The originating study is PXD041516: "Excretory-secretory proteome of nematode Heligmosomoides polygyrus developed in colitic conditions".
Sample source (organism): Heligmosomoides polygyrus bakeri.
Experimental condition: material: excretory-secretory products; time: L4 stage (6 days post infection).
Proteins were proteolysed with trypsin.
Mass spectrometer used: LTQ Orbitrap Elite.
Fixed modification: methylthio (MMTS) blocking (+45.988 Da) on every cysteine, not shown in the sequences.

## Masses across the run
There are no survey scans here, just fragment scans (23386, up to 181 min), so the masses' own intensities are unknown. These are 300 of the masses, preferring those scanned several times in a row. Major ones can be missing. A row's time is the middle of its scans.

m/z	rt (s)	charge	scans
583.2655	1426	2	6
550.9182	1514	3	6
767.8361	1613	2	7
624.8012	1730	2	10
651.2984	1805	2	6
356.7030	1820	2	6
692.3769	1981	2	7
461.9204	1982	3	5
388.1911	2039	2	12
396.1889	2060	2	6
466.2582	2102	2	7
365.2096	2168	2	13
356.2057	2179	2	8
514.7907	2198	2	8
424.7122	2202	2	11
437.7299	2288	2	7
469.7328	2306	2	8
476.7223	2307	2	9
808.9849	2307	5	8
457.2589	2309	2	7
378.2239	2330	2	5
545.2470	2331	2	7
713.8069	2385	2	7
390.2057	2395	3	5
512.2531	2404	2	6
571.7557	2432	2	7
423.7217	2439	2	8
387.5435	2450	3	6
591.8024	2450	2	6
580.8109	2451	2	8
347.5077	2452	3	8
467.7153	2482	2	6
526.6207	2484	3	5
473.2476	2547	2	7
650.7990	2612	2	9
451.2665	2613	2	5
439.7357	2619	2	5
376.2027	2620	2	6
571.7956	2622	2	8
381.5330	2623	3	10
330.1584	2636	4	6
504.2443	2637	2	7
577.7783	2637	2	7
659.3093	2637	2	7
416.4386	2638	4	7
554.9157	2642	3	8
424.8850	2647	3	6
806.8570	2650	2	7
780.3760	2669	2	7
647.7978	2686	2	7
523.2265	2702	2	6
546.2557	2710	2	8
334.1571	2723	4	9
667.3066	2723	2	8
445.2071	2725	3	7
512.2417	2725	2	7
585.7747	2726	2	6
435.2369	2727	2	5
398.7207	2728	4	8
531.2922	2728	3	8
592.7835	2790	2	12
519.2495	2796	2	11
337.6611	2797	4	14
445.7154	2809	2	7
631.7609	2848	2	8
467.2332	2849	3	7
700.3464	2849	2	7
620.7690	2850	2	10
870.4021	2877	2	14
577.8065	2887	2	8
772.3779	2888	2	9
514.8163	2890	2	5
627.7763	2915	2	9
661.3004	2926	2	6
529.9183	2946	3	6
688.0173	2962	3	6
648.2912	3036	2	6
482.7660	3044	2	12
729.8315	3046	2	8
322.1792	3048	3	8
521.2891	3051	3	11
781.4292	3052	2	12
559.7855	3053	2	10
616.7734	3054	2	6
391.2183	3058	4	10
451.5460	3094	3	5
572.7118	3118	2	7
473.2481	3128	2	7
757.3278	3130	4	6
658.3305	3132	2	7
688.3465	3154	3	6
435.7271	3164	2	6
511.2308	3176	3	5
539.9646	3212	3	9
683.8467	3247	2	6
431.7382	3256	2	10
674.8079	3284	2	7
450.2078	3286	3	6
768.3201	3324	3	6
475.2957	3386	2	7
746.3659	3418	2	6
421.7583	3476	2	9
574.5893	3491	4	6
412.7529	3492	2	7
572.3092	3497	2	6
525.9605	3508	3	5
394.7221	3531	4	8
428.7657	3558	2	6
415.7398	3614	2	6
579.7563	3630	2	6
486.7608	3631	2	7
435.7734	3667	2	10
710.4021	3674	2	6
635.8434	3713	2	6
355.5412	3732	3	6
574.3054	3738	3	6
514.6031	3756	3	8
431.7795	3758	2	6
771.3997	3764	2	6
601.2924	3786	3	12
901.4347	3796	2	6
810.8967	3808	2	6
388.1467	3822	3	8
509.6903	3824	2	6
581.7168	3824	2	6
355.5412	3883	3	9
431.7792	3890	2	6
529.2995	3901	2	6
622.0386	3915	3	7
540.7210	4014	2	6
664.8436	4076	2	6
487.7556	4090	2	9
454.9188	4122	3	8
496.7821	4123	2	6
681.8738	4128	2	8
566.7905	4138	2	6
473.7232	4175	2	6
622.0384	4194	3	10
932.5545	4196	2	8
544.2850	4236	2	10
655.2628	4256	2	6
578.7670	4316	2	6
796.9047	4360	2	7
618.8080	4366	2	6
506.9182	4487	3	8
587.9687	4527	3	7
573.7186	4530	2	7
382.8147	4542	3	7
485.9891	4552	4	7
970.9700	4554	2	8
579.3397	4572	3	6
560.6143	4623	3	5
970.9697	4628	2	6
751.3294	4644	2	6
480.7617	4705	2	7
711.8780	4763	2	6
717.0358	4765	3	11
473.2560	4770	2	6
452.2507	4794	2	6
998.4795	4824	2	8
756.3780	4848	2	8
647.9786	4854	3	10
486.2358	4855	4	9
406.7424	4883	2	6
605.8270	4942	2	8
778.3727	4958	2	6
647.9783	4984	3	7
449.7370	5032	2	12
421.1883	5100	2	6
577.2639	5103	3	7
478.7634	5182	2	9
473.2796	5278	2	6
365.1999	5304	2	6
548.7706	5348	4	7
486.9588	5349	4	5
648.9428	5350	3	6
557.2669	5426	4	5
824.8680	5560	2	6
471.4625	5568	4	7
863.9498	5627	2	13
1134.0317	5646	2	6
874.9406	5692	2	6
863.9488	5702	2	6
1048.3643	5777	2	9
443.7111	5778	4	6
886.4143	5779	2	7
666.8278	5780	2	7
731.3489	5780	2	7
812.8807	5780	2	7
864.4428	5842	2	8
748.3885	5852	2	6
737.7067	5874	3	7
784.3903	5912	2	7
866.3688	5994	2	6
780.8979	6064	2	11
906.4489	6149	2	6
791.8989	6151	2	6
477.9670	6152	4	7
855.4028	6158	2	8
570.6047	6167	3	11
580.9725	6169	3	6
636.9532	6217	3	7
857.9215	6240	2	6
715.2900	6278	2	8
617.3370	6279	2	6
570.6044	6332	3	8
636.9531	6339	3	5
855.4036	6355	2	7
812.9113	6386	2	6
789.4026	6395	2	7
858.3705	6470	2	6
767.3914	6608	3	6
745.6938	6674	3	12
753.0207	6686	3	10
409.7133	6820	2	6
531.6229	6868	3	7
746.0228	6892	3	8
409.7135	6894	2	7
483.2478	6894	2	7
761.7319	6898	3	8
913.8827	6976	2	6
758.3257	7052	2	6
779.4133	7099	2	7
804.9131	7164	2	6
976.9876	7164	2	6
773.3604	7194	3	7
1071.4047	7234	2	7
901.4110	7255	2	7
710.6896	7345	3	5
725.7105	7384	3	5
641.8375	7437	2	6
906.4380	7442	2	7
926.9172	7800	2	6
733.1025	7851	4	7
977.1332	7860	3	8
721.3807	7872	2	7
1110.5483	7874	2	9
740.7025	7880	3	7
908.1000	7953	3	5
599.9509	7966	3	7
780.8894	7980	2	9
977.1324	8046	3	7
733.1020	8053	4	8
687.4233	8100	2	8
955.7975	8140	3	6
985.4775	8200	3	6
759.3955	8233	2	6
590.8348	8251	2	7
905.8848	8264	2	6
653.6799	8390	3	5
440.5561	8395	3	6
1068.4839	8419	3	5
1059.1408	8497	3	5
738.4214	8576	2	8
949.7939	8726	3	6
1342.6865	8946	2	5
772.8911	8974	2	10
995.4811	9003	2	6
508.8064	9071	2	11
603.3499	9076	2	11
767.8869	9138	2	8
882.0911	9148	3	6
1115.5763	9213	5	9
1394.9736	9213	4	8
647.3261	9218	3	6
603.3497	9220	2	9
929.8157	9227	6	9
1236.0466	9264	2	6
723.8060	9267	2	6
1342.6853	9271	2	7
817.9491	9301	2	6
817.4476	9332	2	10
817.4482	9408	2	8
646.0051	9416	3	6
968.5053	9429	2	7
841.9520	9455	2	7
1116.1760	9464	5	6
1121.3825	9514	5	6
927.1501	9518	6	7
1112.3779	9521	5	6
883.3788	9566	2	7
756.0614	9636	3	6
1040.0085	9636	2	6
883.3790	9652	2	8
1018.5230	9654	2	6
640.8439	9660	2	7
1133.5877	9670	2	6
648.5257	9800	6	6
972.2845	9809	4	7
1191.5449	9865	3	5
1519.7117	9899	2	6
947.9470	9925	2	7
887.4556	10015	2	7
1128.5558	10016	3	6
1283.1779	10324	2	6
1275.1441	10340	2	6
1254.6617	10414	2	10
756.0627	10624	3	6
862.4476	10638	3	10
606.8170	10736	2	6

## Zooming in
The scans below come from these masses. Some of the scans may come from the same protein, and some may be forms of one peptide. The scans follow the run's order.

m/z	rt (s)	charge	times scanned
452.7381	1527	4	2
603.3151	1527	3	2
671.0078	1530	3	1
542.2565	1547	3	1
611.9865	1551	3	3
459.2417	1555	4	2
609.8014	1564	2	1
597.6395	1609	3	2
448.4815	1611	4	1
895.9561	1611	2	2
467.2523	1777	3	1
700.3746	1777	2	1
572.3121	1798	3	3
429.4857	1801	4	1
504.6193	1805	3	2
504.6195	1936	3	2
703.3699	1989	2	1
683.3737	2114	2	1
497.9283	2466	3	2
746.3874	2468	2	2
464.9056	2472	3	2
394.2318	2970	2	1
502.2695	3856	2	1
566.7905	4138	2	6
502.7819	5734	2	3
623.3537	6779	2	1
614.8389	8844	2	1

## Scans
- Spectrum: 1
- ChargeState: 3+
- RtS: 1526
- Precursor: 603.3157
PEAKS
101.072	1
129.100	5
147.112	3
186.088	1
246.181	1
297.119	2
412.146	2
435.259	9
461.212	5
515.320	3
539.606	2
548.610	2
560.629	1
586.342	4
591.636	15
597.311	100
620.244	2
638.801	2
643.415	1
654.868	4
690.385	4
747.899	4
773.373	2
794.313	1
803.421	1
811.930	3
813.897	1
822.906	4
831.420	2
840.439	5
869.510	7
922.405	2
Marked peaks: y1 +K 147.11, y2 +V 246.18, y5 +PAT 515.32, y6 +K 643.42, y8 +PE 869.51, y8++ 435.26, y11++ +SSK 586.34, y12++ +H 654.87, y13++ +A 690.39, y14++ +D 747.90, y15++ +Q 811.93, y16++ +G 840.44, y16+++ 560.63, b2 +QG 186.09, b16++ 831.42, y15-NH3++ 803.42, b3-NH3 297.12, b4-NH3 412.15, b6-NH3 620.24, b8-NH3 794.31, b9-NH3 922.41, b9-H2O++ 461.21, b12-NH3++ 638.80, b15-NH3++ 773.37, b16-NH3++ 822.91, a1 101.07, parent-H2O+++ 597.31
Assignment: QGQDAHSSKPEKPATVK - confident, 99%
Source protein: DUF4794 domain-containing protein (HPBE_LOCUS426, A0A183F2Q1)

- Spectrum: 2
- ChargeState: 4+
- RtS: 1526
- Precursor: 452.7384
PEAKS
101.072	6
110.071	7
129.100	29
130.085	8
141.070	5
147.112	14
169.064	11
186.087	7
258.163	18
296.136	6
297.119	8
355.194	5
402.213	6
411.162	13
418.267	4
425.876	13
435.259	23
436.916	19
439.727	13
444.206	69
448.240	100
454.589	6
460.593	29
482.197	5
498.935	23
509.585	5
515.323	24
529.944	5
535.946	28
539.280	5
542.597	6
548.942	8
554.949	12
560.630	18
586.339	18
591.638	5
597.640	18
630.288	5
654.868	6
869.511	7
Same neutral mass as scan 1, at another charge and at about the same time. The peaks in common include that scan's b2, y1, y5, y8, y8++, y11++, y12++ and y16+++.
Marked peaks: y1 +K 147.11, y4 +ATV 418.27, y5 +P 515.32, y5++ 258.16, y8 +PEK 869.51, y8++ 435.26, y11++ +SSK 586.34, y12++ +H 654.87, y12+++ 436.92, y13+++ +A 460.59, y14+++ +D 498.94, y16+++ +GQ 560.63, b2 +QG 186.09, y1-NH3 130.09, b3-H2O 296.14, b3-NH3 297.12, b4-H2O 411.16, b5-H2O 482.20, a1 101.07, parent-H2O++++ 448.24, H immonium 110.07
Assignment: QGQDAHSSKPEKPATVK - confident, 99%
Source protein: DUF4794 domain-containing protein (HPBE_LOCUS426, A0A183F2Q1)

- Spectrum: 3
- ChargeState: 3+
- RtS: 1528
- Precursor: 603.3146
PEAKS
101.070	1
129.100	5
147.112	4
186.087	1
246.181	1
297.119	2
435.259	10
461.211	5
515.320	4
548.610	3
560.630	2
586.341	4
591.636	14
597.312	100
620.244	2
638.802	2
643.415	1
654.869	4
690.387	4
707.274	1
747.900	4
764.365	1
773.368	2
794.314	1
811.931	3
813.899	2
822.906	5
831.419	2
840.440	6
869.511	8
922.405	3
Same neutral mass as scan 2, at another charge and at about the same time. Shared peaks include that scan's b2, y1, y5, y8, y8++, y11++, y12++ and y16+++.
Marked peaks: y1 +K 147.11, y2 +V 246.18, y5 +PAT 515.32, y6 +K 643.42, y8 +PE 869.51, y8++ 435.26, y11++ +SSK 586.34, y12++ +H 654.87, y13++ +A 690.39, y14++ +D 747.90, y15++ +Q 811.93, y16++ +G 840.44, y16+++ 560.63, b2 +QG 186.09, b16++ 831.42, b3-NH3 297.12, b6-NH3 620.24, b7-NH3 707.27, b8-NH3 794.31, b9-NH3 922.41, b9-H2O++ 461.21, b12-NH3++ 638.80, b15-NH3++ 773.37, b16-NH3++ 822.91, a1 101.07, parent-H2O+++ 597.31
Assignment: QGQDAHSSKPEKPATVK - confident, 99%
Source protein: DUF4794 domain-containing protein (HPBE_LOCUS426, A0A183F2Q1)

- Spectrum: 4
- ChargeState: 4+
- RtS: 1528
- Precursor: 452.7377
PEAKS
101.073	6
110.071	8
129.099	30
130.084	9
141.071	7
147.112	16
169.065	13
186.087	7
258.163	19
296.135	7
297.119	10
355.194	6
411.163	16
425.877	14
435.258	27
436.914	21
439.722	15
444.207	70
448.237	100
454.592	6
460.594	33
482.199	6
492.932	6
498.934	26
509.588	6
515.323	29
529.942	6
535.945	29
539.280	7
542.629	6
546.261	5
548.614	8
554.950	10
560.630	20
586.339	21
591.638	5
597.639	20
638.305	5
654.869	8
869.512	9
The same neutral mass as scan 3, in a different charge state and at about the same time. The peaks in common include that scan's b2, y1, y5, y8, y8++, y11++, y12++ and y16+++.
Marked peaks: y1 +K 147.11, y5 515.32, y5++ 258.16, y8 +PEK 869.51, y8++ 435.26, y11++ +SSK 586.34, y12++ +H 654.87, y12+++ 436.91, y13+++ +A 460.59, y14+++ +D 498.93, y16+++ +GQ 560.63, b2 +QG 186.09, y1-NH3 130.08, b3-H2O 296.14, b3-NH3 297.12, b4-H2O 411.16, b5-H2O 482.20, b12-H2O++ 638.31, parent-H2O++++ 448.24, H immonium 110.07
Assignment: QGQDAHSSKPEKPATVK - confident, 99%
Source protein: DUF4794 domain-containing protein (HPBE_LOCUS426, A0A183F2Q1)

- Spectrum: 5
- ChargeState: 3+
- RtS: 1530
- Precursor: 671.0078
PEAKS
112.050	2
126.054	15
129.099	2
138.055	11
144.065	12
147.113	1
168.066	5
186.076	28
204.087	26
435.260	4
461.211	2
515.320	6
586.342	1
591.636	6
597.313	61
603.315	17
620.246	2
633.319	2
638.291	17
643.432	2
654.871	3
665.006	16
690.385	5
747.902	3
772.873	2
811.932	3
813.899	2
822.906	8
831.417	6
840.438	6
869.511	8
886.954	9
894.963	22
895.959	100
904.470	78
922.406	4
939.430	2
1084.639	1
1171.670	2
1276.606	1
Marked peaks: y1 +K 147.11, y5 515.32, y8 +PEK 869.51, y8++ 435.26, y10 +SK 1084.64, y11 +S 1171.67, y11++ 586.34, y12++ +H 654.87, y13++ +A 690.39, y14++ +D 747.90, y15++ +Q 811.93, y16++ +G 840.44, b9 939.43, b16++ 831.42, b6-NH3 620.25, b9-NH3 922.41, b9-H2O++ 461.21, b12-NH3 1276.61, b15-H2O++ 772.87, b16-NH3++ 822.91, HexNAc fragment oxonium 138.06, HexNAc fragment oxonium 144.07, HexNAc-2H2O oxonium 168.07, HexNAc-H2O oxonium 186.08, HexNAc oxonium 204.09, Y0+++ 603.32, Y0++ 904.47
Assignment: QGQDAHSSKPEKPATVK, carrying O-linked sugar of composition HexNAc1 (+203.079 Da) at an undetermined site - fairly confident, 90%
Source protein: DUF4794 domain-containing protein (HPBE_LOCUS426, A0A183F2Q1)

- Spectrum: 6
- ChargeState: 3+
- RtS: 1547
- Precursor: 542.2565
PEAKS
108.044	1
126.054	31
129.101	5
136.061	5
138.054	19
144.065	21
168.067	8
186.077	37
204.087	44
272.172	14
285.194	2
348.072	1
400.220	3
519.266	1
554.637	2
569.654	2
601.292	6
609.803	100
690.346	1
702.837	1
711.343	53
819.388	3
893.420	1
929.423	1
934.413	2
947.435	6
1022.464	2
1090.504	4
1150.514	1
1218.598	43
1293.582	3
Marked peaks: y2 +PR 272.17, y6 690.35, y7 +E 819.39, y8 +D 934.41, y10 +GV 1090.50, b3 +KGV 285.19, b4 +D 400.22, b9 947.44, b9-H2O 929.42, HexNAc fragment oxonium 138.05, HexNAc fragment oxonium 144.07, HexNAc-2H2O oxonium 168.07, HexNAc-H2O oxonium 186.08, HexNAc oxonium 204.09, Y0++ 609.80, Y1++ 711.34, Y0 1218.60
Assignment: KGVDETTSEPR with O-linked sugar of composition HexNAc2 (+406.159 Da); the site is not settled - fairly confident, 90%
Source protein: DUF4794 domain-containing protein (HPBE_LOCUS426, A0A183F2Q1)

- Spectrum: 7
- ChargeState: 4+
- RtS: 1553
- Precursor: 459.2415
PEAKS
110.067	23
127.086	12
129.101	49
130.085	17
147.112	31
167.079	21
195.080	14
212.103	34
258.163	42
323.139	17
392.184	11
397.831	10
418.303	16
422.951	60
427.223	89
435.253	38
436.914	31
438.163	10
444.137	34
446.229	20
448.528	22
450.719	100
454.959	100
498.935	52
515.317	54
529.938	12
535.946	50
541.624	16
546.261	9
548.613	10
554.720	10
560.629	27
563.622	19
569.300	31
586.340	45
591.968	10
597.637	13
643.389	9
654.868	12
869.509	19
Relative to scan 1, the neutral mass is about 26.01 Da heavier. The peaks in common include scan 1's y1, y5, y8, y8++, y11++, y12++ and y16+++. Moved by the same mass: scan 1's b2 to 212.10.
Marked peaks: y1 +K 147.11, y5 515.32, y5++ 258.16, y8 +PEK 869.51, y8++ 435.25, y11++ +SSK 586.34, y12++ +H 654.87, y12+++ 436.91, y14+++ +DA 498.94, y15+++ +Q 541.62, y16+++ +G 560.63, b2 +[Delta:H(2)C(2)]-QG 212.10, y1-H2O 129.10, y1-NH3 130.09, b3-NH3 323.14, b4-NH3 438.16, a1 127.09
Assignment: [Delta:H(2)C(2)]-QGQDAHSSKPEKPATVK - leaning, 70%
Source protein: DUF4794 domain-containing protein (HPBE_LOCUS426, A0A183F2Q1), if the peptide is right

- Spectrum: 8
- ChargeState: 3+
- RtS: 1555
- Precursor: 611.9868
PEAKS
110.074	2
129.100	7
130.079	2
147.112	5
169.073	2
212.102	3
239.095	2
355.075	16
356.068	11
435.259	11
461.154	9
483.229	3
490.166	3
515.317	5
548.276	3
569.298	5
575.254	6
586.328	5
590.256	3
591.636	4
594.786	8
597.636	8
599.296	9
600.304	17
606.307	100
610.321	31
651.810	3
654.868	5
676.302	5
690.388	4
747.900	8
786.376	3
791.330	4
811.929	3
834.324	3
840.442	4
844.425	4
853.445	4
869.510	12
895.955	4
Compared with scan 1, the neutral mass is about 26.01 Da heavier. Recurring here: scan 1's y5, y8, y8++, y12++, y13++, y14++, y15++ and y16++. Shifted by that mass, divided by the ion's charge: that scan's b2 to 212.10, b16++ to 844.43.
Marked peaks: y1 +K 147.11, y5 515.32, y8 +PEK 869.51, y8++ 435.26, y12++ 654.87, y13++ +A 690.39, y14++ +D 747.90, y15++ +Q 811.93, y16++ +G 840.44, b2 +[Delta:H(2)C(2)]-QG 212.10, b9++ 483.23, b16++ 844.43, b12-NH3++ 651.81, b15-NH3++ 786.38, parent-NH3+++ 606.31, H immonium 110.07
Assignment: [Delta:H(2)C(2)]-QGQDAHSSKPEKPATVK - fairly confident, 85%
Source protein: DUF4794 domain-containing protein (HPBE_LOCUS426, A0A183F2Q1)

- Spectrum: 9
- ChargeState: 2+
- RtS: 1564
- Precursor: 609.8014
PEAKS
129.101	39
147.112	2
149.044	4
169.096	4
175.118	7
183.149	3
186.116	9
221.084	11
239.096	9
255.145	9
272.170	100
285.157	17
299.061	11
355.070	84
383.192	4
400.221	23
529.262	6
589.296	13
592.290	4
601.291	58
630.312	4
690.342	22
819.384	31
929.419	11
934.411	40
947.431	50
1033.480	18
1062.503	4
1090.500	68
Marked peaks: y1 +R 175.12, y2 +P 272.17, y5 +TSE 589.30, y6 +T 690.34, y7 +E 819.38, y8 +D 934.41, y9 +V 1033.48, y10 +G 1090.50, b4 400.22, b5 +E 529.26, b6 +T 630.31, b9 +TSE 947.43, y2-NH3 255.15, b2-NH3 169.10, b4-NH3 383.19, b9-H2O 929.42, parent-NH3++ 601.29
Assignment: KGVDETTSEPR - confident, 99%
Source protein: DUF4794 domain-containing protein (HPBE_LOCUS426, A0A183F2Q1)

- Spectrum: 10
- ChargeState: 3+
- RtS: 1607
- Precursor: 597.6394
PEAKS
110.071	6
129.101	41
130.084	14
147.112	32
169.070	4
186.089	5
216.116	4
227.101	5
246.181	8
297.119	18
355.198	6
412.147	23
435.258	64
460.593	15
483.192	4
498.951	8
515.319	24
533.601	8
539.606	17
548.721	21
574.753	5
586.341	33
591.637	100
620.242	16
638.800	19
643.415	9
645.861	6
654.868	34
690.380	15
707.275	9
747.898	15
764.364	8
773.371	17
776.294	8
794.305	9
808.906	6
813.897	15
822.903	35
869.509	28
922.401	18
Compared with scan 4, this peptide measures about 17.03 Da lighter. The peaks in common include that scan's y1, y5, y8, y8++, y11++ and y12++.
Marked peaks: y1 +K 147.11, y2 +V 246.18, y5 +PAT 515.32, y6 +K 643.42, y8 +PE 869.51, y8++ 435.26, y11++ +SSK 586.34, y12++ +H 654.87, y13++ +A 690.38, y14++ +D 747.90, b3 +[Gln->pyro-Glu]-QGQ 297.12, b4 +D 412.15, b6 +AH 620.24, b7 +S 707.28, b8 +S 794.31, b9 +K 922.40, b11++ +PE 574.75, b12++ +K 638.80, b15++ +PAT 773.37, b16++ +V 822.90, y1-H2O 129.10, y1-NH3 130.08, y12-H2O++ 645.86, b8-H2O 776.29, b15-H2O++ 764.36, b16-H2O++ 813.90, parent-H2O+++ 591.64, GQ internal 186.09, PE internal 227.10, KPE internal 355.20, H immonium 110.07
Assignment: [Gln->pyro-Glu]-QGQDAHSSKPEKPATVK - confident, 99%
Source protein: DUF4794 domain-containing protein (HPBE_LOCUS426, A0A183F2Q1)

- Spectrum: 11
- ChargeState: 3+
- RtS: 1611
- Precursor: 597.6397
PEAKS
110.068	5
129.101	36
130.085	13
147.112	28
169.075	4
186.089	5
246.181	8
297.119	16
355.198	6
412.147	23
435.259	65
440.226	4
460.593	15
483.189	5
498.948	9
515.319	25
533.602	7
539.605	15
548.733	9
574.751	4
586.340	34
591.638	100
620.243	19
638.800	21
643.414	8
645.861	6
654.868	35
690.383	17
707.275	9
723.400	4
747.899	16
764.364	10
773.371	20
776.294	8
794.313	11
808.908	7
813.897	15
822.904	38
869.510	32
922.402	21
The same precursor as scan 10 and at about the same time. Shared peaks include scan 10's y5, y6, y8, y8++, y11++, y12++, y13++ and y14++.
Marked peaks: y1 +K 147.11, y2 +V 246.18, y5 +PAT 515.32, y6 +K 643.41, y8 +PE 869.51, y8++ 435.26, y11++ +SSK 586.34, y12++ +H 654.87, y13++ +A 690.38, y14++ +D 747.90, b3 +[Gln->pyro-Glu]-QGQ 297.12, b4 +D 412.15, b5 +A 483.19, b6 +H 620.24, b7 +S 707.28, b8 +S 794.31, b9 +K 922.40, b11++ +PE 574.75, b12++ +K 638.80, b15++ +PAT 773.37, b16++ +V 822.90, y1-H2O 129.10, y1-NH3 130.09, y12-H2O++ 645.86, b8-H2O 776.29, b15-H2O++ 764.36, b16-H2O++ 813.90, parent-H2O+++ 591.64, GQ internal 186.09, KPE internal 355.20, HSSK internal 440.23
Assignment: [Gln->pyro-Glu]-QGQDAHSSKPEKPATVK - confident, 99%
Source protein: DUF4794 domain-containing protein (HPBE_LOCUS426, A0A183F2Q1)

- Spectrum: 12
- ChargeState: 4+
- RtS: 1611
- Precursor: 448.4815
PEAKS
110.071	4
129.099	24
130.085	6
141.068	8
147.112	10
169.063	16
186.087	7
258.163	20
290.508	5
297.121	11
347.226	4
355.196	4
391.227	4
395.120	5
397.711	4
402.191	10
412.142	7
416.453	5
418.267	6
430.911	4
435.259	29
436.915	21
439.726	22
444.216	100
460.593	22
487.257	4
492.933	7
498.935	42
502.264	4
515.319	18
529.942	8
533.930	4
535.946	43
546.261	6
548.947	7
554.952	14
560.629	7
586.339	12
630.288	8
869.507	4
The same neutral mass as scan 11, in a different charge state and at about the same time. Shared peaks include that scan's b3, b4, y1, y5, y8, y8++ and y11++.
Marked peaks: y1 +K 147.11, y3 +TV 347.23, y4 +A 418.27, y5 +P 515.32, y5++ 258.16, y8 +PEK 869.51, y8++ 435.26, y8+++ 290.51, y11++ +SSK 586.34, y11+++ 391.23, y12+++ +H 436.92, y13+++ +A 460.59, y14+++ +D 498.94, y16+++ +GQ 560.63, b2 +[Gln->pyro-Glu]-QG 169.06, b3 +Q 297.12, b4 +D 412.14, y1-NH3 130.09, b4-NH3 395.12, b12-NH3++ 630.29, a2 141.07, GQ internal 186.09, KPE internal 355.20, H immonium 110.07
Assignment: [Gln->pyro-Glu]-QGQDAHSSKPEKPATVK - confident, 99%
Source protein: DUF4794 domain-containing protein (HPBE_LOCUS426, A0A183F2Q1)

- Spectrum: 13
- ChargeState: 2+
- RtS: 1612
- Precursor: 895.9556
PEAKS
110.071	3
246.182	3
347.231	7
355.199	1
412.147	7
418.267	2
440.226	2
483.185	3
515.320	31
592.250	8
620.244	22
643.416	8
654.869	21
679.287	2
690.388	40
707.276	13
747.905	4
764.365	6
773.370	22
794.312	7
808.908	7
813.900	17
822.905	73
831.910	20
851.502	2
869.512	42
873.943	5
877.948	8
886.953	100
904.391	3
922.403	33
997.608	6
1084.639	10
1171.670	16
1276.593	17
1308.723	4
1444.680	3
Same neutral mass as scan 12, at another charge and at about the same time. The peaks in common include that scan's b4, y3, y4, y5 and y8.
Marked peaks: y2 +VK 246.18, y3 +T 347.23, y4 +A 418.27, y5 +P 515.32, y6 +K 643.42, y8 +PE 869.51, y9 +K 997.61, y10 +S 1084.64, y11 +S 1171.67, y12 +H 1308.72, y12++ 654.87, y13++ +A 690.39, y14++ +D 747.91, b4 412.15, b5 +A 483.19, b6 +H 620.24, b7 +S 707.28, b8 +S 794.31, b9 +K 922.40, b12 +PEK 1276.59, b14 +PA 1444.68, b15++ +T 773.37, b16++ +V 822.91, y8-H2O 851.50, b9-H2O 904.39, b15-H2O++ 764.37, b16-H2O++ 813.90, a6 592.25, parent-H2O++ 886.95, KPE internal 355.20, HSSK internal 440.23, H immonium 110.07
Assignment: [Gln->pyro-Glu]-QGQDAHSSKPEKPATVK - confident, 99%
Source protein: DUF4794 domain-containing protein (HPBE_LOCUS426, A0A183F2Q1)

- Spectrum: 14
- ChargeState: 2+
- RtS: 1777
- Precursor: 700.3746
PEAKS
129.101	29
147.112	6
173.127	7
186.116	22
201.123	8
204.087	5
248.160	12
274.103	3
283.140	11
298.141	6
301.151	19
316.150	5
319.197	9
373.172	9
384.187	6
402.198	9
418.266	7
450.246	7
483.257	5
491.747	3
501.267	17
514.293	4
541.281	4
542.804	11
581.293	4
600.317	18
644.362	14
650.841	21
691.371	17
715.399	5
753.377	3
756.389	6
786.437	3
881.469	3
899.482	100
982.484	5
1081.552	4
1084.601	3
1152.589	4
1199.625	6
Marked peaks: y1 +K 147.11, y2 +T 248.16, y3 +A 319.20, y4 +V 418.27, y6 +PE 644.36, y7 +A 715.40, y8 +A 786.44, y9 +P[Oxidation] 899.48, y9++ 450.25, y10++ +K 514.29, y11 +G 1084.60, y11++ 542.80, y12 +D 1199.63, y12++ 600.32, y13++ +T 650.84, b2 +VT 201.12, b3 +D 316.15, b4 +G 373.17, b5 +K 501.27, b8 +P[Oxidation]AA 756.39, b10 +PE 982.48, b10++ 491.75, b11 +V 1081.55, b11++ 541.28, b12 +A 1152.59, y1-H2O 129.10, y9-H2O 881.47, b3-H2O 298.14, b5-H2O 483.26, a2 173.13, parent-H2O++ 691.37, TDG internal 274.10, DGK internal 301.15, TDGK internal 402.20, P[Oxidation]AAPEV internal 581.29
Assignment: VTDGKP[Oxidation]AAPEVATK - fairly confident, 90%
Source protein: DUF4794 domain-containing protein (HPBE_LOCUS426, A0A183F2Q1)

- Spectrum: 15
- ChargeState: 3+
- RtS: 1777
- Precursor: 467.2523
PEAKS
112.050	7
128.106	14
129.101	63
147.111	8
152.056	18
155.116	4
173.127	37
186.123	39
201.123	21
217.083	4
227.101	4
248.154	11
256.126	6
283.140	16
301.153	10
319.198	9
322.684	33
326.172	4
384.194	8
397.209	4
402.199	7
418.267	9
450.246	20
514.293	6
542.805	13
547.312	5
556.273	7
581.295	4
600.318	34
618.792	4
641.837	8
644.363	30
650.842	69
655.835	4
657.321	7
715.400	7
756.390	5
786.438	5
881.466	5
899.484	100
The same neutral mass as scan 14, in a different charge state and at about the same time. The peaks in common include that scan's y7, y8, y9, y9++, y10++, y11++, y12++ and y13++.
Marked peaks: y1 +K 147.11, y3 +AT 319.20, y4 +V 418.27, y5 +E 547.31, y6 +P 644.36, y6++ 322.68, y7 +A 715.40, y8 +A 786.44, y9 +P[Oxidation] 899.48, y9++ 450.25, y10++ +K 514.29, y11++ +G 542.81, y12++ +D 600.32, y13++ +T 650.84, b2 +VT 201.12, b8 756.39, y1-H2O 129.10, y9-H2O 881.47, y13-H2O++ 641.84, a2 173.13, GK internal 186.12, TD internal 217.08, PE internal 227.10, DGK internal 301.15, PEV internal 326.17, APEV internal 397.21, TDGK internal 402.20, P[Oxidation]AAPEV internal 581.30
Assignment: VTDGKP[Oxidation]AAPEVATK - fairly confident, 90%
Source protein: DUF4794 domain-containing protein (HPBE_LOCUS426, A0A183F2Q1)

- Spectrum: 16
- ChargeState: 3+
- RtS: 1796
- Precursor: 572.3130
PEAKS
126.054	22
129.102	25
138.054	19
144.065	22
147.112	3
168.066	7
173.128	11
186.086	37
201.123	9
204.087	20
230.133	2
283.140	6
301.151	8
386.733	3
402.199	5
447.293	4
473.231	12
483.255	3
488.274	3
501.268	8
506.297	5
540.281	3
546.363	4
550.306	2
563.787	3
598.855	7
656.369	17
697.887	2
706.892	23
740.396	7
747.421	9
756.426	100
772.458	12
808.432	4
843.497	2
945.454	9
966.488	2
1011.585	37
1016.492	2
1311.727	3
Marked peaks: y1 +K 147.11, y4 +ATK 447.29, y5 +V 546.36, y7 +PE 772.46, y7++ 386.73, y8 +A 843.50, y10 +PA 1011.59, y10++ 506.30, y12++ +GK 598.86, y13 +D 1311.73, y13++ 656.37, y14++ +T 706.89, b2 +VT 201.12, b5 +DGK 501.27, b8 +PAA 740.40, b10 +PE 966.49, y1-H2O 129.10, y14-H2O++ 697.89, b5-H2O 483.26, a2 173.13, HexNAc fragment oxonium 138.05, HexNAc fragment oxonium 144.07, HexNAc-2H2O oxonium 168.07, HexNAc oxonium 204.09, Y0++ 756.43, DGK internal 301.15, TDGK internal 402.20
Assignment: VTDGKPAAPEVATKK with O-linked sugar of composition HexNAc1 (+203.079 Da); the site is not settled - fairly confident, 90%
Source protein: DUF4794 domain-containing protein (HPBE_LOCUS426, A0A183F2Q1)

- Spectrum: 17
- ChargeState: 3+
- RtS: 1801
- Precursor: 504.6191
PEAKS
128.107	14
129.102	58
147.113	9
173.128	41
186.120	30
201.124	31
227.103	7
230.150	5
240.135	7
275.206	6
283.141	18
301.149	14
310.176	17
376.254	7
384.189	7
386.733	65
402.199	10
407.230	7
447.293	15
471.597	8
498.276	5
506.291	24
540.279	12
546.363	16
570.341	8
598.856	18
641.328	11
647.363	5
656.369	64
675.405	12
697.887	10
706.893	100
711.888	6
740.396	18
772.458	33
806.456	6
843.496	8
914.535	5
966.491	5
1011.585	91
Relative to scan 15, the neutral mass is about 112.10 Da heavier. Recurring here: scan 15's b2 and y1. Shifted by that mass, divided by the ion's charge: that scan's y9 to 1011.59 (y10 here), y9++ to 506.29 (y10++ here), y10++ to 570.34 (y11++ here), y11++ to 598.86 (y12++ here), y12++ to 656.37 (y13++ here).
Marked peaks: y1 +K 147.11, y2 +K 275.21, y3 +T 376.25, y4 +A 447.29, y5 +V 546.36, y6 +E 675.41, y7 +P 772.46, y7++ 386.73, y8 +A 843.50, y9 +A 914.54, y10 +P 1011.59, y10++ 506.29, y11++ +K 570.34, y12++ +G 598.86, y13++ +D 656.37, y14++ +T 706.89, y14+++ 471.60, b2 +VT 201.12, b8 740.40, b10 +PE 966.49, y1-H2O 129.10, y13-H2O++ 647.36, y14-H2O++ 697.89, a2 173.13, PE internal 227.10, TK internal 230.15, PAA internal 240.14, DGK internal 301.15, TDGK internal 402.20
Assignment: VTDGKPAAPEVATKK - confident, 99%
Source protein: DUF4794 domain-containing protein (HPBE_LOCUS426, A0A183F2Q1)

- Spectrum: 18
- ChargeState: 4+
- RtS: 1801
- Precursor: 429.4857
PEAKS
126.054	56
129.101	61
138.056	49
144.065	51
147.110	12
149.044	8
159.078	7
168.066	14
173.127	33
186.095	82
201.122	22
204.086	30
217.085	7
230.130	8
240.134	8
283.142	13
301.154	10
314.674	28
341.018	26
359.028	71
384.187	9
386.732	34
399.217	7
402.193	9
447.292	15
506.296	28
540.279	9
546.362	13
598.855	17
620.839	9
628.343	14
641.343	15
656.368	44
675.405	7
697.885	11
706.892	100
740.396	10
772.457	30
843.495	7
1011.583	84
Marked peaks: none made
Assignment: unknown

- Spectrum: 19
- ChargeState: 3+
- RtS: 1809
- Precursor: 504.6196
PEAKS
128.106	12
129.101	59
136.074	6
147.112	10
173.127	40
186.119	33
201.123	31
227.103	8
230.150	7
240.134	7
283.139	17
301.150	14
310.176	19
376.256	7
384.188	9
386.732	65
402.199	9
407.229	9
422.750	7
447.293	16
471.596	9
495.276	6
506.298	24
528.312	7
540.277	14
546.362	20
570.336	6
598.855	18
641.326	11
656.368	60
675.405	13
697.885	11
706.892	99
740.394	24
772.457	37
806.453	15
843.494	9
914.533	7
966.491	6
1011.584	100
Same precursor as scan 17 and at about the same time. Shared peaks include scan 17's y8, y9, y10, y10++, y12++, y13++, y14++ and y14+++.
Marked peaks: y1 +K 147.11, y3 +TK 376.26, y4 +A 447.29, y5 +V 546.36, y6 +E 675.41, y7 +P 772.46, y7++ 386.73, y8 +A 843.49, y9 +A 914.53, y10 +P 1011.58, y10++ 506.30, y12++ +GK 598.86, y13++ +D 656.37, y14++ +T 706.89, y14+++ 471.60, b2 +VT 201.12, b8 740.39, b10 +PE 966.49, y1-H2O 129.10, y14-H2O++ 697.89, a2 173.13, PE internal 227.10, TK internal 230.15, PAA internal 240.13, DGK internal 301.15, TDGK internal 402.20
Assignment: VTDGKPAAPEVATKK - confident, 99%
Source protein: DUF4794 domain-containing protein (HPBE_LOCUS426, A0A183F2Q1)

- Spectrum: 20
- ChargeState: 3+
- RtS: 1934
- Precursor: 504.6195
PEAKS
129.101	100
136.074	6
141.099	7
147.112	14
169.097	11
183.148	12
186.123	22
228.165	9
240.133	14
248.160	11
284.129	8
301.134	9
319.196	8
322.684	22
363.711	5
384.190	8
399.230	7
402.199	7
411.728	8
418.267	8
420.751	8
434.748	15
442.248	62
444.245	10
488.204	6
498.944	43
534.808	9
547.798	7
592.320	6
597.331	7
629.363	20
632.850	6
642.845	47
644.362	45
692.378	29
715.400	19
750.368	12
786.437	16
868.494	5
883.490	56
Relative to scan 15, the neutral mass is about 112.10 Da heavier. Recurring here: that scan's y1, y3, y4, y6, y6++, y7 and y8. Shifted by that mass: that scan's b8 to 868.49 (b9 here).
Marked peaks: y1 +K 147.11, y2 +T 248.16, y3 +A 319.20, y4 +V 418.27, y6 +PE 644.36, y6++ 322.68, y7 +A 715.40, y8 +A 786.44, y9 +P 883.49, y9++ 442.25, y11++ +GK 534.81, y12++ +D 592.32, y13++ +T 642.85, y14++ +V 692.38, b4 444.25, b6 +GK 629.36, b7++ +P 363.71, b8++ +A 399.23, b9 +A 868.49, b9++ 434.75, b11++ +PE 547.80, b12++ +V 597.33, b13++ +A 632.85, y1-H2O 129.10, parent-NH3+++ 498.94, PA internal 169.10, GK internal 186.12, PAA internal 240.13, TDGK internal 402.20
Assignment: KVTDGKPAAPEVATK - confident, 99%
Source protein: DUF4794 domain-containing protein (HPBE_LOCUS426, A0A183F2Q1)

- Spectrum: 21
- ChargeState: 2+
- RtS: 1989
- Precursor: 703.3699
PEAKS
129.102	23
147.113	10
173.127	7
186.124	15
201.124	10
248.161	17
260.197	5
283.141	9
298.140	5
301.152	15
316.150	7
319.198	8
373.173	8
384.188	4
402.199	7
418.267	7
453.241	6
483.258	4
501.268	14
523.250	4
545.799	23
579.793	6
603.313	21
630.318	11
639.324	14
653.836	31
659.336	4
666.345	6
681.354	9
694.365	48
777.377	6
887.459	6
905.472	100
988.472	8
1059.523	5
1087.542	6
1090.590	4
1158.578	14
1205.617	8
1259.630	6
Compared with scan 15, this peptide measures about 5.99 Da heavier. The peaks in common include that scan's b2, y1, y3 and y4. Moved by the same mass, divided by the ion's charge: scan 15's y9 to 905.47, y9++ to 453.24, y11++ to 545.80, y12++ to 603.31, y13++ to 653.84.
Marked peaks: y1 +K 147.11, y2 +T 248.16, y3 +A 319.20, y4 +V 418.27, y6 +PE[Cation:Na] 666.35, y9 +PAA 905.47, y9++ 453.24, y11 +GK 1090.59, y11++ 545.80, y12 +D 1205.62, y12++ 603.31, y13++ +T 653.84, b2 +VT 201.12, b3 +D 316.15, b4 +G 373.17, b5 +K 501.27, b10 988.47, b11 +V 1087.54, b12 +A 1158.58, b12++ 579.79, b13 +T 1259.63, b13++ 630.32, y1-H2O 129.10, y9-H2O 887.46, b3-H2O 298.14, b5-H2O 483.26, a2 173.13, parent-H2O++ 694.37, GK internal 186.12, DGK internal 301.15, TDGK internal 402.20
Assignment: VTDGKPAAPEVATK with a sodium ion in place of a proton (+21.982 Da); the site is not settled - fairly confident, 90%
Source protein: DUF4794 domain-containing protein (HPBE_LOCUS426, A0A183F2Q1)

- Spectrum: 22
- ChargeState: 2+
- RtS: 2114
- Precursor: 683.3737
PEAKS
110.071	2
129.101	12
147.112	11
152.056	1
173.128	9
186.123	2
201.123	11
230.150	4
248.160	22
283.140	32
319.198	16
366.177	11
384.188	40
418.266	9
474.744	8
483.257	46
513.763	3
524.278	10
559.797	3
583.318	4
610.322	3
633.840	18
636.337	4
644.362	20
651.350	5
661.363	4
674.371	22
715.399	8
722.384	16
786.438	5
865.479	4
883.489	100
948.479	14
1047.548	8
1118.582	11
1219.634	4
Against scan 14, this peptide measures about 34.00 Da lighter. The peaks in common include scan 14's b2, y1, y2, y3, y4, y6, y7 and y8. Shifted by that mass, divided by the ion's charge: that scan's b8 to 722.38, b10 to 948.48, b10++ to 474.74, b11 to 1047.55, b11++ to 524.28.
Marked peaks: y1 +K 147.11, y2 +T 248.16, y3 +A 319.20, y4 +V 418.27, y6 +PE 644.36, y7 +A 715.40, y8 +A 786.44, y9 +P 883.49, y12++ +D[Dehydrated]GK 583.32, y13++ +T 633.84, b2 +VT 201.12, b5 +D[Dehydrated]GK 483.26, b7 +PA 651.35, b8 +A 722.38, b10 +PE 948.48, b10++ 474.74, b11 +V 1047.55, b11++ 524.28, b12 +A 1118.58, b12++ 559.80, b13 +T 1219.63, b13++ 610.32, y1-H2O 129.10, y2-H2O 230.15, y9-H2O 865.48, a2 173.13, parent-H2O++ 674.37, GK internal 186.12, D[Dehydrated]GK internal 283.14, TD[Dehydrated]GK internal 384.19
Assignment: VTD[Dehydrated]GKPAAPEVATK - fairly confident, 85%
Source protein: DUF4794 domain-containing protein (HPBE_LOCUS426, A0A183F2Q1)

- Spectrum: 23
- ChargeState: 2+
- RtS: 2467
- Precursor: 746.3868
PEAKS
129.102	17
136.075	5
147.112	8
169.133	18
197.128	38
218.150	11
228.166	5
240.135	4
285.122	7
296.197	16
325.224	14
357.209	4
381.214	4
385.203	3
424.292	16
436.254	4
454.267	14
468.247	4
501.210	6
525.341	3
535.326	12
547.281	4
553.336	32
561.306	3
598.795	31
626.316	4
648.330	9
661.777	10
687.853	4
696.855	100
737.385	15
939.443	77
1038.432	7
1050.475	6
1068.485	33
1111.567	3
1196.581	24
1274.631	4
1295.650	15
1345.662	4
Marked peaks: y1 +K 147.11, y2 +A 218.15, y3 +Y 381.21, y4 +S 468.25, y6 +AS 626.32, y9 +PSE 939.44, y10 +E 1068.49, y11 +K 1196.58, y11++ 598.80, y12 +V 1295.65, y12++ 648.33, y13++ +P 696.86, b2 +VP 197.13, b3 +V 296.20, b4 +K 424.29, b5 +E 553.34, b11 1111.57, b12 +Y 1274.63, b13 +A 1345.66, y1-H2O 129.10, y10-H2O 1050.48, y13-H2O++ 687.85, b5-H2O 535.33, b11-H2O++ 547.28, a2 169.13, a5 525.34, parent-H2O++ 737.39, PVK internal 325.22, PVKE internal 454.27, Y immonium 136.08
Assignment: VPVKEPSEASSYAK - confident, 99%
Source protein: DUF4794 domain-containing protein (HPBE_LOCUS426, A0A183F2Q1)

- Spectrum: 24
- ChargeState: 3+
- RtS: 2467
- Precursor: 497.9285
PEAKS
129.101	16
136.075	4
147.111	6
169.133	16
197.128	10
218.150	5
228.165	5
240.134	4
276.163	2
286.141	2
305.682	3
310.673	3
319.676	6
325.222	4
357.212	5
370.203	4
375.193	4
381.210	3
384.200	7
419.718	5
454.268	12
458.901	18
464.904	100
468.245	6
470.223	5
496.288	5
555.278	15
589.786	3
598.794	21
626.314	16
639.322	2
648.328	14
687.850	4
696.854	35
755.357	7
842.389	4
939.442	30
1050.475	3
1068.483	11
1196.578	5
The same neutral mass as scan 23, at another charge and at about the same time. Recurring here: scan 23's y4, y6, y9, y10, y11, y11++, y12++ and y13++.
Marked peaks: y1 +K 147.11, y2 +A 218.15, y3 +Y 381.21, y4 +S 468.25, y5 +S 555.28, y6 +A 626.31, y7 +E 755.36, y8 +S 842.39, y9 +P 939.44, y9++ 470.22, y10 +E 1068.48, y11 +K 1196.58, y11++ 598.79, y12++ +V 648.33, y13++ +P 696.85, y13+++ 464.90, b2 +VP 197.13, y1-H2O 129.10, y10-H2O 1050.48, y11-H2O++ 589.79, y12-H2O++ 639.32, y13-H2O++ 687.85, a2 169.13, PVK internal 325.22, VKE internal 357.21, PVKE internal 454.27, Y immonium 136.08
Assignment: VPVKEPSEASSYAK - confident, 99%
Source protein: DUF4794 domain-containing protein (HPBE_LOCUS426, A0A183F2Q1)

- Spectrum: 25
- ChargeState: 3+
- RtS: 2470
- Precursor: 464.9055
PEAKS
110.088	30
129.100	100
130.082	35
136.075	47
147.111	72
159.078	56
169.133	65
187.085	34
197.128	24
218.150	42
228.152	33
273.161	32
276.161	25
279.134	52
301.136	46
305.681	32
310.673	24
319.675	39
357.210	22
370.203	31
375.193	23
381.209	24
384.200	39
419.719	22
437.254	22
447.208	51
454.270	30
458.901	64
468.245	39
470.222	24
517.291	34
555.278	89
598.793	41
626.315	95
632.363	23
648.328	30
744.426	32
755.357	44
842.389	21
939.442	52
Compared with scan 23, this peptide measures about 99.06 Da lighter. The peaks in common include scan 23's y1, y2, y3, y4, y6, y9, y11++ and y12++. Moved by the same mass: scan 23's b3 to 197.13 (b2 here), b5 to 454.27 (b4 here).
Marked peaks: y1 +K 147.11, y2 +A 218.15, y3 +Y 381.21, y4 +S 468.25, y5 +S 555.28, y6 +A 626.32, y7 +E 755.36, y8 +S 842.39, y9 +P 939.44, y9++ 470.22, y11++ +KE 598.79, y12++ +V 648.33, b2 +PV 197.13, b4 +KE 454.27, b5++ +P 276.16, b6++ +S 319.68, b7++ +E 384.20, b8++ +A 419.72, b6-H2O++ 310.67, b7-H2O++ 375.19, a2 169.13, parent-H2O+++ 458.90, AS internal 159.08, VKE internal 357.21, Y immonium 136.08
Assignment: PVKEPSEASSYAK - confident, 99%
Source protein: DUF4794 domain-containing protein (HPBE_LOCUS426, A0A183F2Q1)

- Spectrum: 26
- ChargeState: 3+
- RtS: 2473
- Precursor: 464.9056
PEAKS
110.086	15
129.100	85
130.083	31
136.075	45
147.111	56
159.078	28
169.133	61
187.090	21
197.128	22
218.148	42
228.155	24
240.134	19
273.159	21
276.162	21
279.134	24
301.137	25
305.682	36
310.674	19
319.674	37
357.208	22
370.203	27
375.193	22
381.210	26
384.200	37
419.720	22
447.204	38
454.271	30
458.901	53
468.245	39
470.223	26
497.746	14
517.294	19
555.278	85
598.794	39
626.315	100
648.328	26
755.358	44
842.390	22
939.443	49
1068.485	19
The same precursor as scan 25 and at about the same time. Recurring here: scan 25's y5, y6, y7, y8, y9, y9++, y11++ and y12++.
Marked peaks: y1 +K 147.11, y2 +A 218.15, y3 +Y 381.21, y4 +S 468.25, y5 +S 555.28, y6 +A 626.32, y7 +E 755.36, y8 +S 842.39, y9 +P 939.44, y9++ 470.22, y10 +E 1068.49, y11++ +K 598.79, y12++ +V 648.33, b2 +PV 197.13, b4 +KE 454.27, b5++ +P 276.16, b7++ +SE 384.20, b8++ +A 419.72, b6-H2O++ 310.67, b7-H2O++ 375.19, b10-H2O++ 497.75, a2 169.13, parent-H2O+++ 458.90, AS internal 159.08, Y immonium 136.08
Assignment: PVKEPSEASSYAK - confident, 99%
Source protein: DUF4794 domain-containing protein (HPBE_LOCUS426, A0A183F2Q1)

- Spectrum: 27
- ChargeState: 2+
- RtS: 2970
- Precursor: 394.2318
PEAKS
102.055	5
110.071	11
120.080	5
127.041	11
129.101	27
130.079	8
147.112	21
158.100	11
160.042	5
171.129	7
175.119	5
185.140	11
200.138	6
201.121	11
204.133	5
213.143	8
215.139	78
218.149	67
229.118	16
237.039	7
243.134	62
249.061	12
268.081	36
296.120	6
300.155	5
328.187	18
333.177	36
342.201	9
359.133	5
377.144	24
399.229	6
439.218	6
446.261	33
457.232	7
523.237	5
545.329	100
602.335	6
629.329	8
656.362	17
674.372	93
Marked peaks: y1 +K 147.11, y2 +A 218.15, y3 +D 333.18, y4 +L 446.26, y5 +V 545.33, y6 +E 674.37, b2 +IE 243.13, b3 +V 342.20, y1-H2O 129.10, y2-H2O 200.14, y2-NH3 201.12, y6-H2O 656.36, a2 215.14, EV internal 229.12, LDA internal 300.16, VLD internal 328.19, EVLD internal 457.23, E immonium 102.06
Assignment: IEVLDAK - confident, 99%
Source protein: DUF4794 domain-containing protein (HPBE_LOCUS426, A0A183F2Q1)

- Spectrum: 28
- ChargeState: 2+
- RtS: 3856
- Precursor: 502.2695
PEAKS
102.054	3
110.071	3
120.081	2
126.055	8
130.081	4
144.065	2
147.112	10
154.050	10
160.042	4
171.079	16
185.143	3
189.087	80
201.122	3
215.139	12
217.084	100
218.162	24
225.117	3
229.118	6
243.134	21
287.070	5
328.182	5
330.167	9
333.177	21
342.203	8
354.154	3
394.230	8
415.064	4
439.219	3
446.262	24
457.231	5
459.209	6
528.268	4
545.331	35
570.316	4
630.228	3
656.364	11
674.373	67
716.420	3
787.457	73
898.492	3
Compared with scan 27, the neutral mass is about 216.08 Da heavier. Shared peaks include scan 27's y1, y3, y4, y5 and y6. Shifted by that mass: that scan's b2 to 459.21 (b4 here).
Marked peaks: y1 +K 147.11, y3 +DA 333.18, y4 +L 446.26, y5 +V 545.33, y6 +E 674.37, y7 +I 787.46, y7++ 394.23, b2 +SE 217.08, b3 +I 330.17, b4 +E 459.21, y2-NH3 201.12, y6-H2O 656.36, y8-H2O 898.49, a2 189.09, EI-CO internal 215.14, EV internal 229.12, EI internal 243.13, IEV internal 342.20, EVLD internal 457.23, E immonium 102.05
Assignment: SEIEVLDAK - confident, 99%
Source protein: DUF4794 domain-containing protein (HPBE_LOCUS426, A0A183F2Q1)

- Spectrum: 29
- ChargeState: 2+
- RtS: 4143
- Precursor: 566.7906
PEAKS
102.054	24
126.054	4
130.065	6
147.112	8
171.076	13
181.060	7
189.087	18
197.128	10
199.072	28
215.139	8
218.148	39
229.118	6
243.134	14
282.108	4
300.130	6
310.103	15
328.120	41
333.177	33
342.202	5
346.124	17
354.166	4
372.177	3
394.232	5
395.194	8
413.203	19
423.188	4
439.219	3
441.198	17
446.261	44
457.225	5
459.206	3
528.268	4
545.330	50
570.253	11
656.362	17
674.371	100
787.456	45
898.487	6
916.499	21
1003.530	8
Against scan 28, the neutral mass is about 129.04 Da heavier. The peaks in common include that scan's y1, y3, y4, y5, y6, y7 and y7++. Shifted by that mass: scan 28's b2 to 346.12 (b3 here), b3 to 459.21 (b4 here).
Marked peaks: y1 +K 147.11, y2 +A 218.15, y3 +D 333.18, y4 +L 446.26, y5 +V 545.33, y6 +E 674.37, y7 +I 787.46, y7++ 394.23, y8 +E 916.50, y9 +S 1003.53, b3 +ESE 346.12, b4 +I 459.21, y6-H2O 656.36, y8-H2O 898.49, b2-H2O 199.07, b4-H2O 441.20, a1 102.05, a2 189.09, EI-CO internal 215.14, EV internal 229.12, EI internal 243.13, IEV internal 342.20, EIE-H2O internal 354.17, EIE internal 372.18
Assignment: ESEIEVLDAK - confident, 99%
Source protein: DUF4794 domain-containing protein (HPBE_LOCUS426, A0A183F2Q1)

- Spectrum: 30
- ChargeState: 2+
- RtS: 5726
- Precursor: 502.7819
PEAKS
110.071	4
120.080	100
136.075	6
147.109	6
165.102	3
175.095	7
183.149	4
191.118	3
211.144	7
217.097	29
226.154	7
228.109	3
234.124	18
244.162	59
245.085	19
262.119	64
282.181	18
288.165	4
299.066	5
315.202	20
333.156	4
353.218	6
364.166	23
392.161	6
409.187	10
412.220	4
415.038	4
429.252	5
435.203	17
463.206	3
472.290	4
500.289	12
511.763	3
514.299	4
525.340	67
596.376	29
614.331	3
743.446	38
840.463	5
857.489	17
Marked peaks: y3 +APK 315.20, y5 +PL 525.34, y6 +A 596.38, y7 +F 743.45, y8 +N 857.49, y8++ 429.25, b2 +FN 262.12, b3 +F 409.19, y2-H2O 226.15, y8-NH3 840.46, b3-NH3 392.16, a2 234.12, PL-CO internal 183.15, PL internal 211.14, APL internal 282.18, NFA internal 333.16, APLA internal 353.22, F immonium 120.08
Assignment: FNFAPLAPK - confident, 99%
Source protein: DUF4794 domain-containing protein (HPBE_LOCUS426, A0A183F2Q1)

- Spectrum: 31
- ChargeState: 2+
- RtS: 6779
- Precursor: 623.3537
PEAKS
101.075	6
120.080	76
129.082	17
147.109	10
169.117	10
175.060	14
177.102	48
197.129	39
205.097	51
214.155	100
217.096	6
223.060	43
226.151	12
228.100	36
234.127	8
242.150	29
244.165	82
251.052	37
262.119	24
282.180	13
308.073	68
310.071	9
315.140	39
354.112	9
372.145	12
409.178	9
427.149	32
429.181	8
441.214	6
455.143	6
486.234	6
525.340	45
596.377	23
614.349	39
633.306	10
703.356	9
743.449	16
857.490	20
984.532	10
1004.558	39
Against scan 30, this peptide measures about 241.14 Da heavier. The peaks in common include that scan's y5, y6, y7 and y8.
Marked peaks: y2 +PK 244.17, y5 +PLA 525.34, y6 +A 596.38, y7 +F 743.45, y8 +N 857.49, y9 +F 1004.56, b2 +QI 242.15, b4-NH3 486.23, b5-NH3 633.31, b6-H2O 703.36, b9-H2O 984.53, a2 214.16, parent-H2O++ 614.35, FN internal 262.12, APL internal 282.18, F immonium 120.08
Assignment: QIFNFAPLAPK - confident, 99%
Source protein: DUF4794 domain-containing protein (HPBE_LOCUS426, A0A183F2Q1)

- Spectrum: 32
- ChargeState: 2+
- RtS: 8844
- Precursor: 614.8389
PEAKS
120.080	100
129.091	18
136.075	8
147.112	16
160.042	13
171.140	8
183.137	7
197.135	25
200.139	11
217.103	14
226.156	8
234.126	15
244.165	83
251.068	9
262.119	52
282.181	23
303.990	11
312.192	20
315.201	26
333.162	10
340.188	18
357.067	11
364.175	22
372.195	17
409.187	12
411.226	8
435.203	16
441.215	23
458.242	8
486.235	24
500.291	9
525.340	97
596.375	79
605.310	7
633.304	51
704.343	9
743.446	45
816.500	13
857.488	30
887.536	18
Against scan 31, this peptide measures about 17.03 Da lighter. Shared peaks include scan 31's y2, y5, y6, y7 and y8.
Marked peaks: y1 +K 147.11, y2 +P 244.17, y3 +A 315.20, y5 +PL 525.34, y6 +A 596.38, y7 +F 743.45, y8 +N 857.49, b3 +[Gln->pyro-Glu]-QIF 372.20, b4 +N 486.24, b5 +F 633.30, b6 +A 704.34, y2-H2O 226.16, a4 458.24, a5 605.31, FN-CO internal 234.13, FN internal 262.12, APL internal 282.18, FNF internal 409.19, F immonium 120.08
Assignment: [Gln->pyro-Glu]-QIFNFAPLAPK - confident, 99%
Source protein: DUF4794 domain-containing protein (HPBE_LOCUS426, A0A183F2Q1)

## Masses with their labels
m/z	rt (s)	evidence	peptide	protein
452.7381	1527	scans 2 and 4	QGQDAHSSKPEKPATVK	DUF4794 domain-containing protein (A0A183F2Q1)
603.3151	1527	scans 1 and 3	QGQDAHSSKPEKPATVK	DUF4794 domain-containing protein (A0A183F2Q1)
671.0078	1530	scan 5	QGQDAHSSKPEKPATVK, carrying O-linked sugar of composition HexNAc1 (+203.079 Da) at an undetermined site	DUF4794 domain-containing protein (A0A183F2Q1)
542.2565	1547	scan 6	KGVDETTSEPR with O-linked sugar of composition HexNAc2 (+406.159 Da); the site is not settled	DUF4794 domain-containing protein (A0A183F2Q1)
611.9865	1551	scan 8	[Delta:H(2)C(2)]-QGQDAHSSKPEKPATVK	DUF4794 domain-containing protein (A0A183F2Q1)
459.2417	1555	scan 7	[Delta:H(2)C(2)]-QGQDAHSSKPEKPATVK (uncertain)	DUF4794 domain-containing protein (A0A183F2Q1), if the peptide is right
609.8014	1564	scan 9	KGVDETTSEPR	DUF4794 domain-containing protein (A0A183F2Q1)
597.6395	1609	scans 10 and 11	[Gln->pyro-Glu]-QGQDAHSSKPEKPATVK	DUF4794 domain-containing protein (A0A183F2Q1)
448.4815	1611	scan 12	[Gln->pyro-Glu]-QGQDAHSSKPEKPATVK	DUF4794 domain-containing protein (A0A183F2Q1)
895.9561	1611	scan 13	[Gln->pyro-Glu]-QGQDAHSSKPEKPATVK	DUF4794 domain-containing protein (A0A183F2Q1)
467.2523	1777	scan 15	VTDGKP[Oxidation]AAPEVATK	DUF4794 domain-containing protein (A0A183F2Q1)
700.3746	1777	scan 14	VTDGKP[Oxidation]AAPEVATK	DUF4794 domain-containing protein (A0A183F2Q1)
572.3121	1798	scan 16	VTDGKPAAPEVATKK and O-linked sugar of composition HexNAc1 (+203.079 Da), position not fixed by the fragments	DUF4794 domain-containing protein (A0A183F2Q1)
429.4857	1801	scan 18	unlabelled	-
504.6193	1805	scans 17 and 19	VTDGKPAAPEVATKK	DUF4794 domain-containing protein (A0A183F2Q1)
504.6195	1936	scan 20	KVTDGKPAAPEVATK	DUF4794 domain-containing protein (A0A183F2Q1)
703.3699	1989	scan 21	VTDGKPAAPEVATK plus a sodium ion in place of a proton (+21.982 Da), site not determined	DUF4794 domain-containing protein (A0A183F2Q1)
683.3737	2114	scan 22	VTD[Dehydrated]GKPAAPEVATK	DUF4794 domain-containing protein (A0A183F2Q1)
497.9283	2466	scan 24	VPVKEPSEASSYAK	DUF4794 domain-containing protein (A0A183F2Q1)
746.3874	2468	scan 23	VPVKEPSEASSYAK	DUF4794 domain-containing protein (A0A183F2Q1)
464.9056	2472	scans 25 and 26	PVKEPSEASSYAK	DUF4794 domain-containing protein (A0A183F2Q1)
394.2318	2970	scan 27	IEVLDAK	DUF4794 domain-containing protein (A0A183F2Q1)
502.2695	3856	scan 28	SEIEVLDAK	DUF4794 domain-containing protein (A0A183F2Q1)
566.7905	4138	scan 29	ESEIEVLDAK	DUF4794 domain-containing protein (A0A183F2Q1)
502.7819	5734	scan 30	FNFAPLAPK	DUF4794 domain-containing protein (A0A183F2Q1)
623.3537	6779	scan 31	QIFNFAPLAPK	DUF4794 domain-containing protein (A0A183F2Q1)
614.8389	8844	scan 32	[Gln->pyro-Glu]-QIFNFAPLAPK	DUF4794 domain-containing protein (A0A183F2Q1)

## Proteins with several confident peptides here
- Scans 1, 2, 3, 4, 5, 6, 8, 9, 10, 11, 12, 13, 14, 15, 16, 17, 19, 20, 21, 22, 23, 24, 25, 26, 27, 28, 29, 30, 31 and 32: 12 peptides of DUF4794 domain-containing protein (HPBE_LOCUS426, A0A183F2Q1). These scans cover residues 71-108, 177-187 and 215-243 of its 355 residues. Scan 7 may belong here too.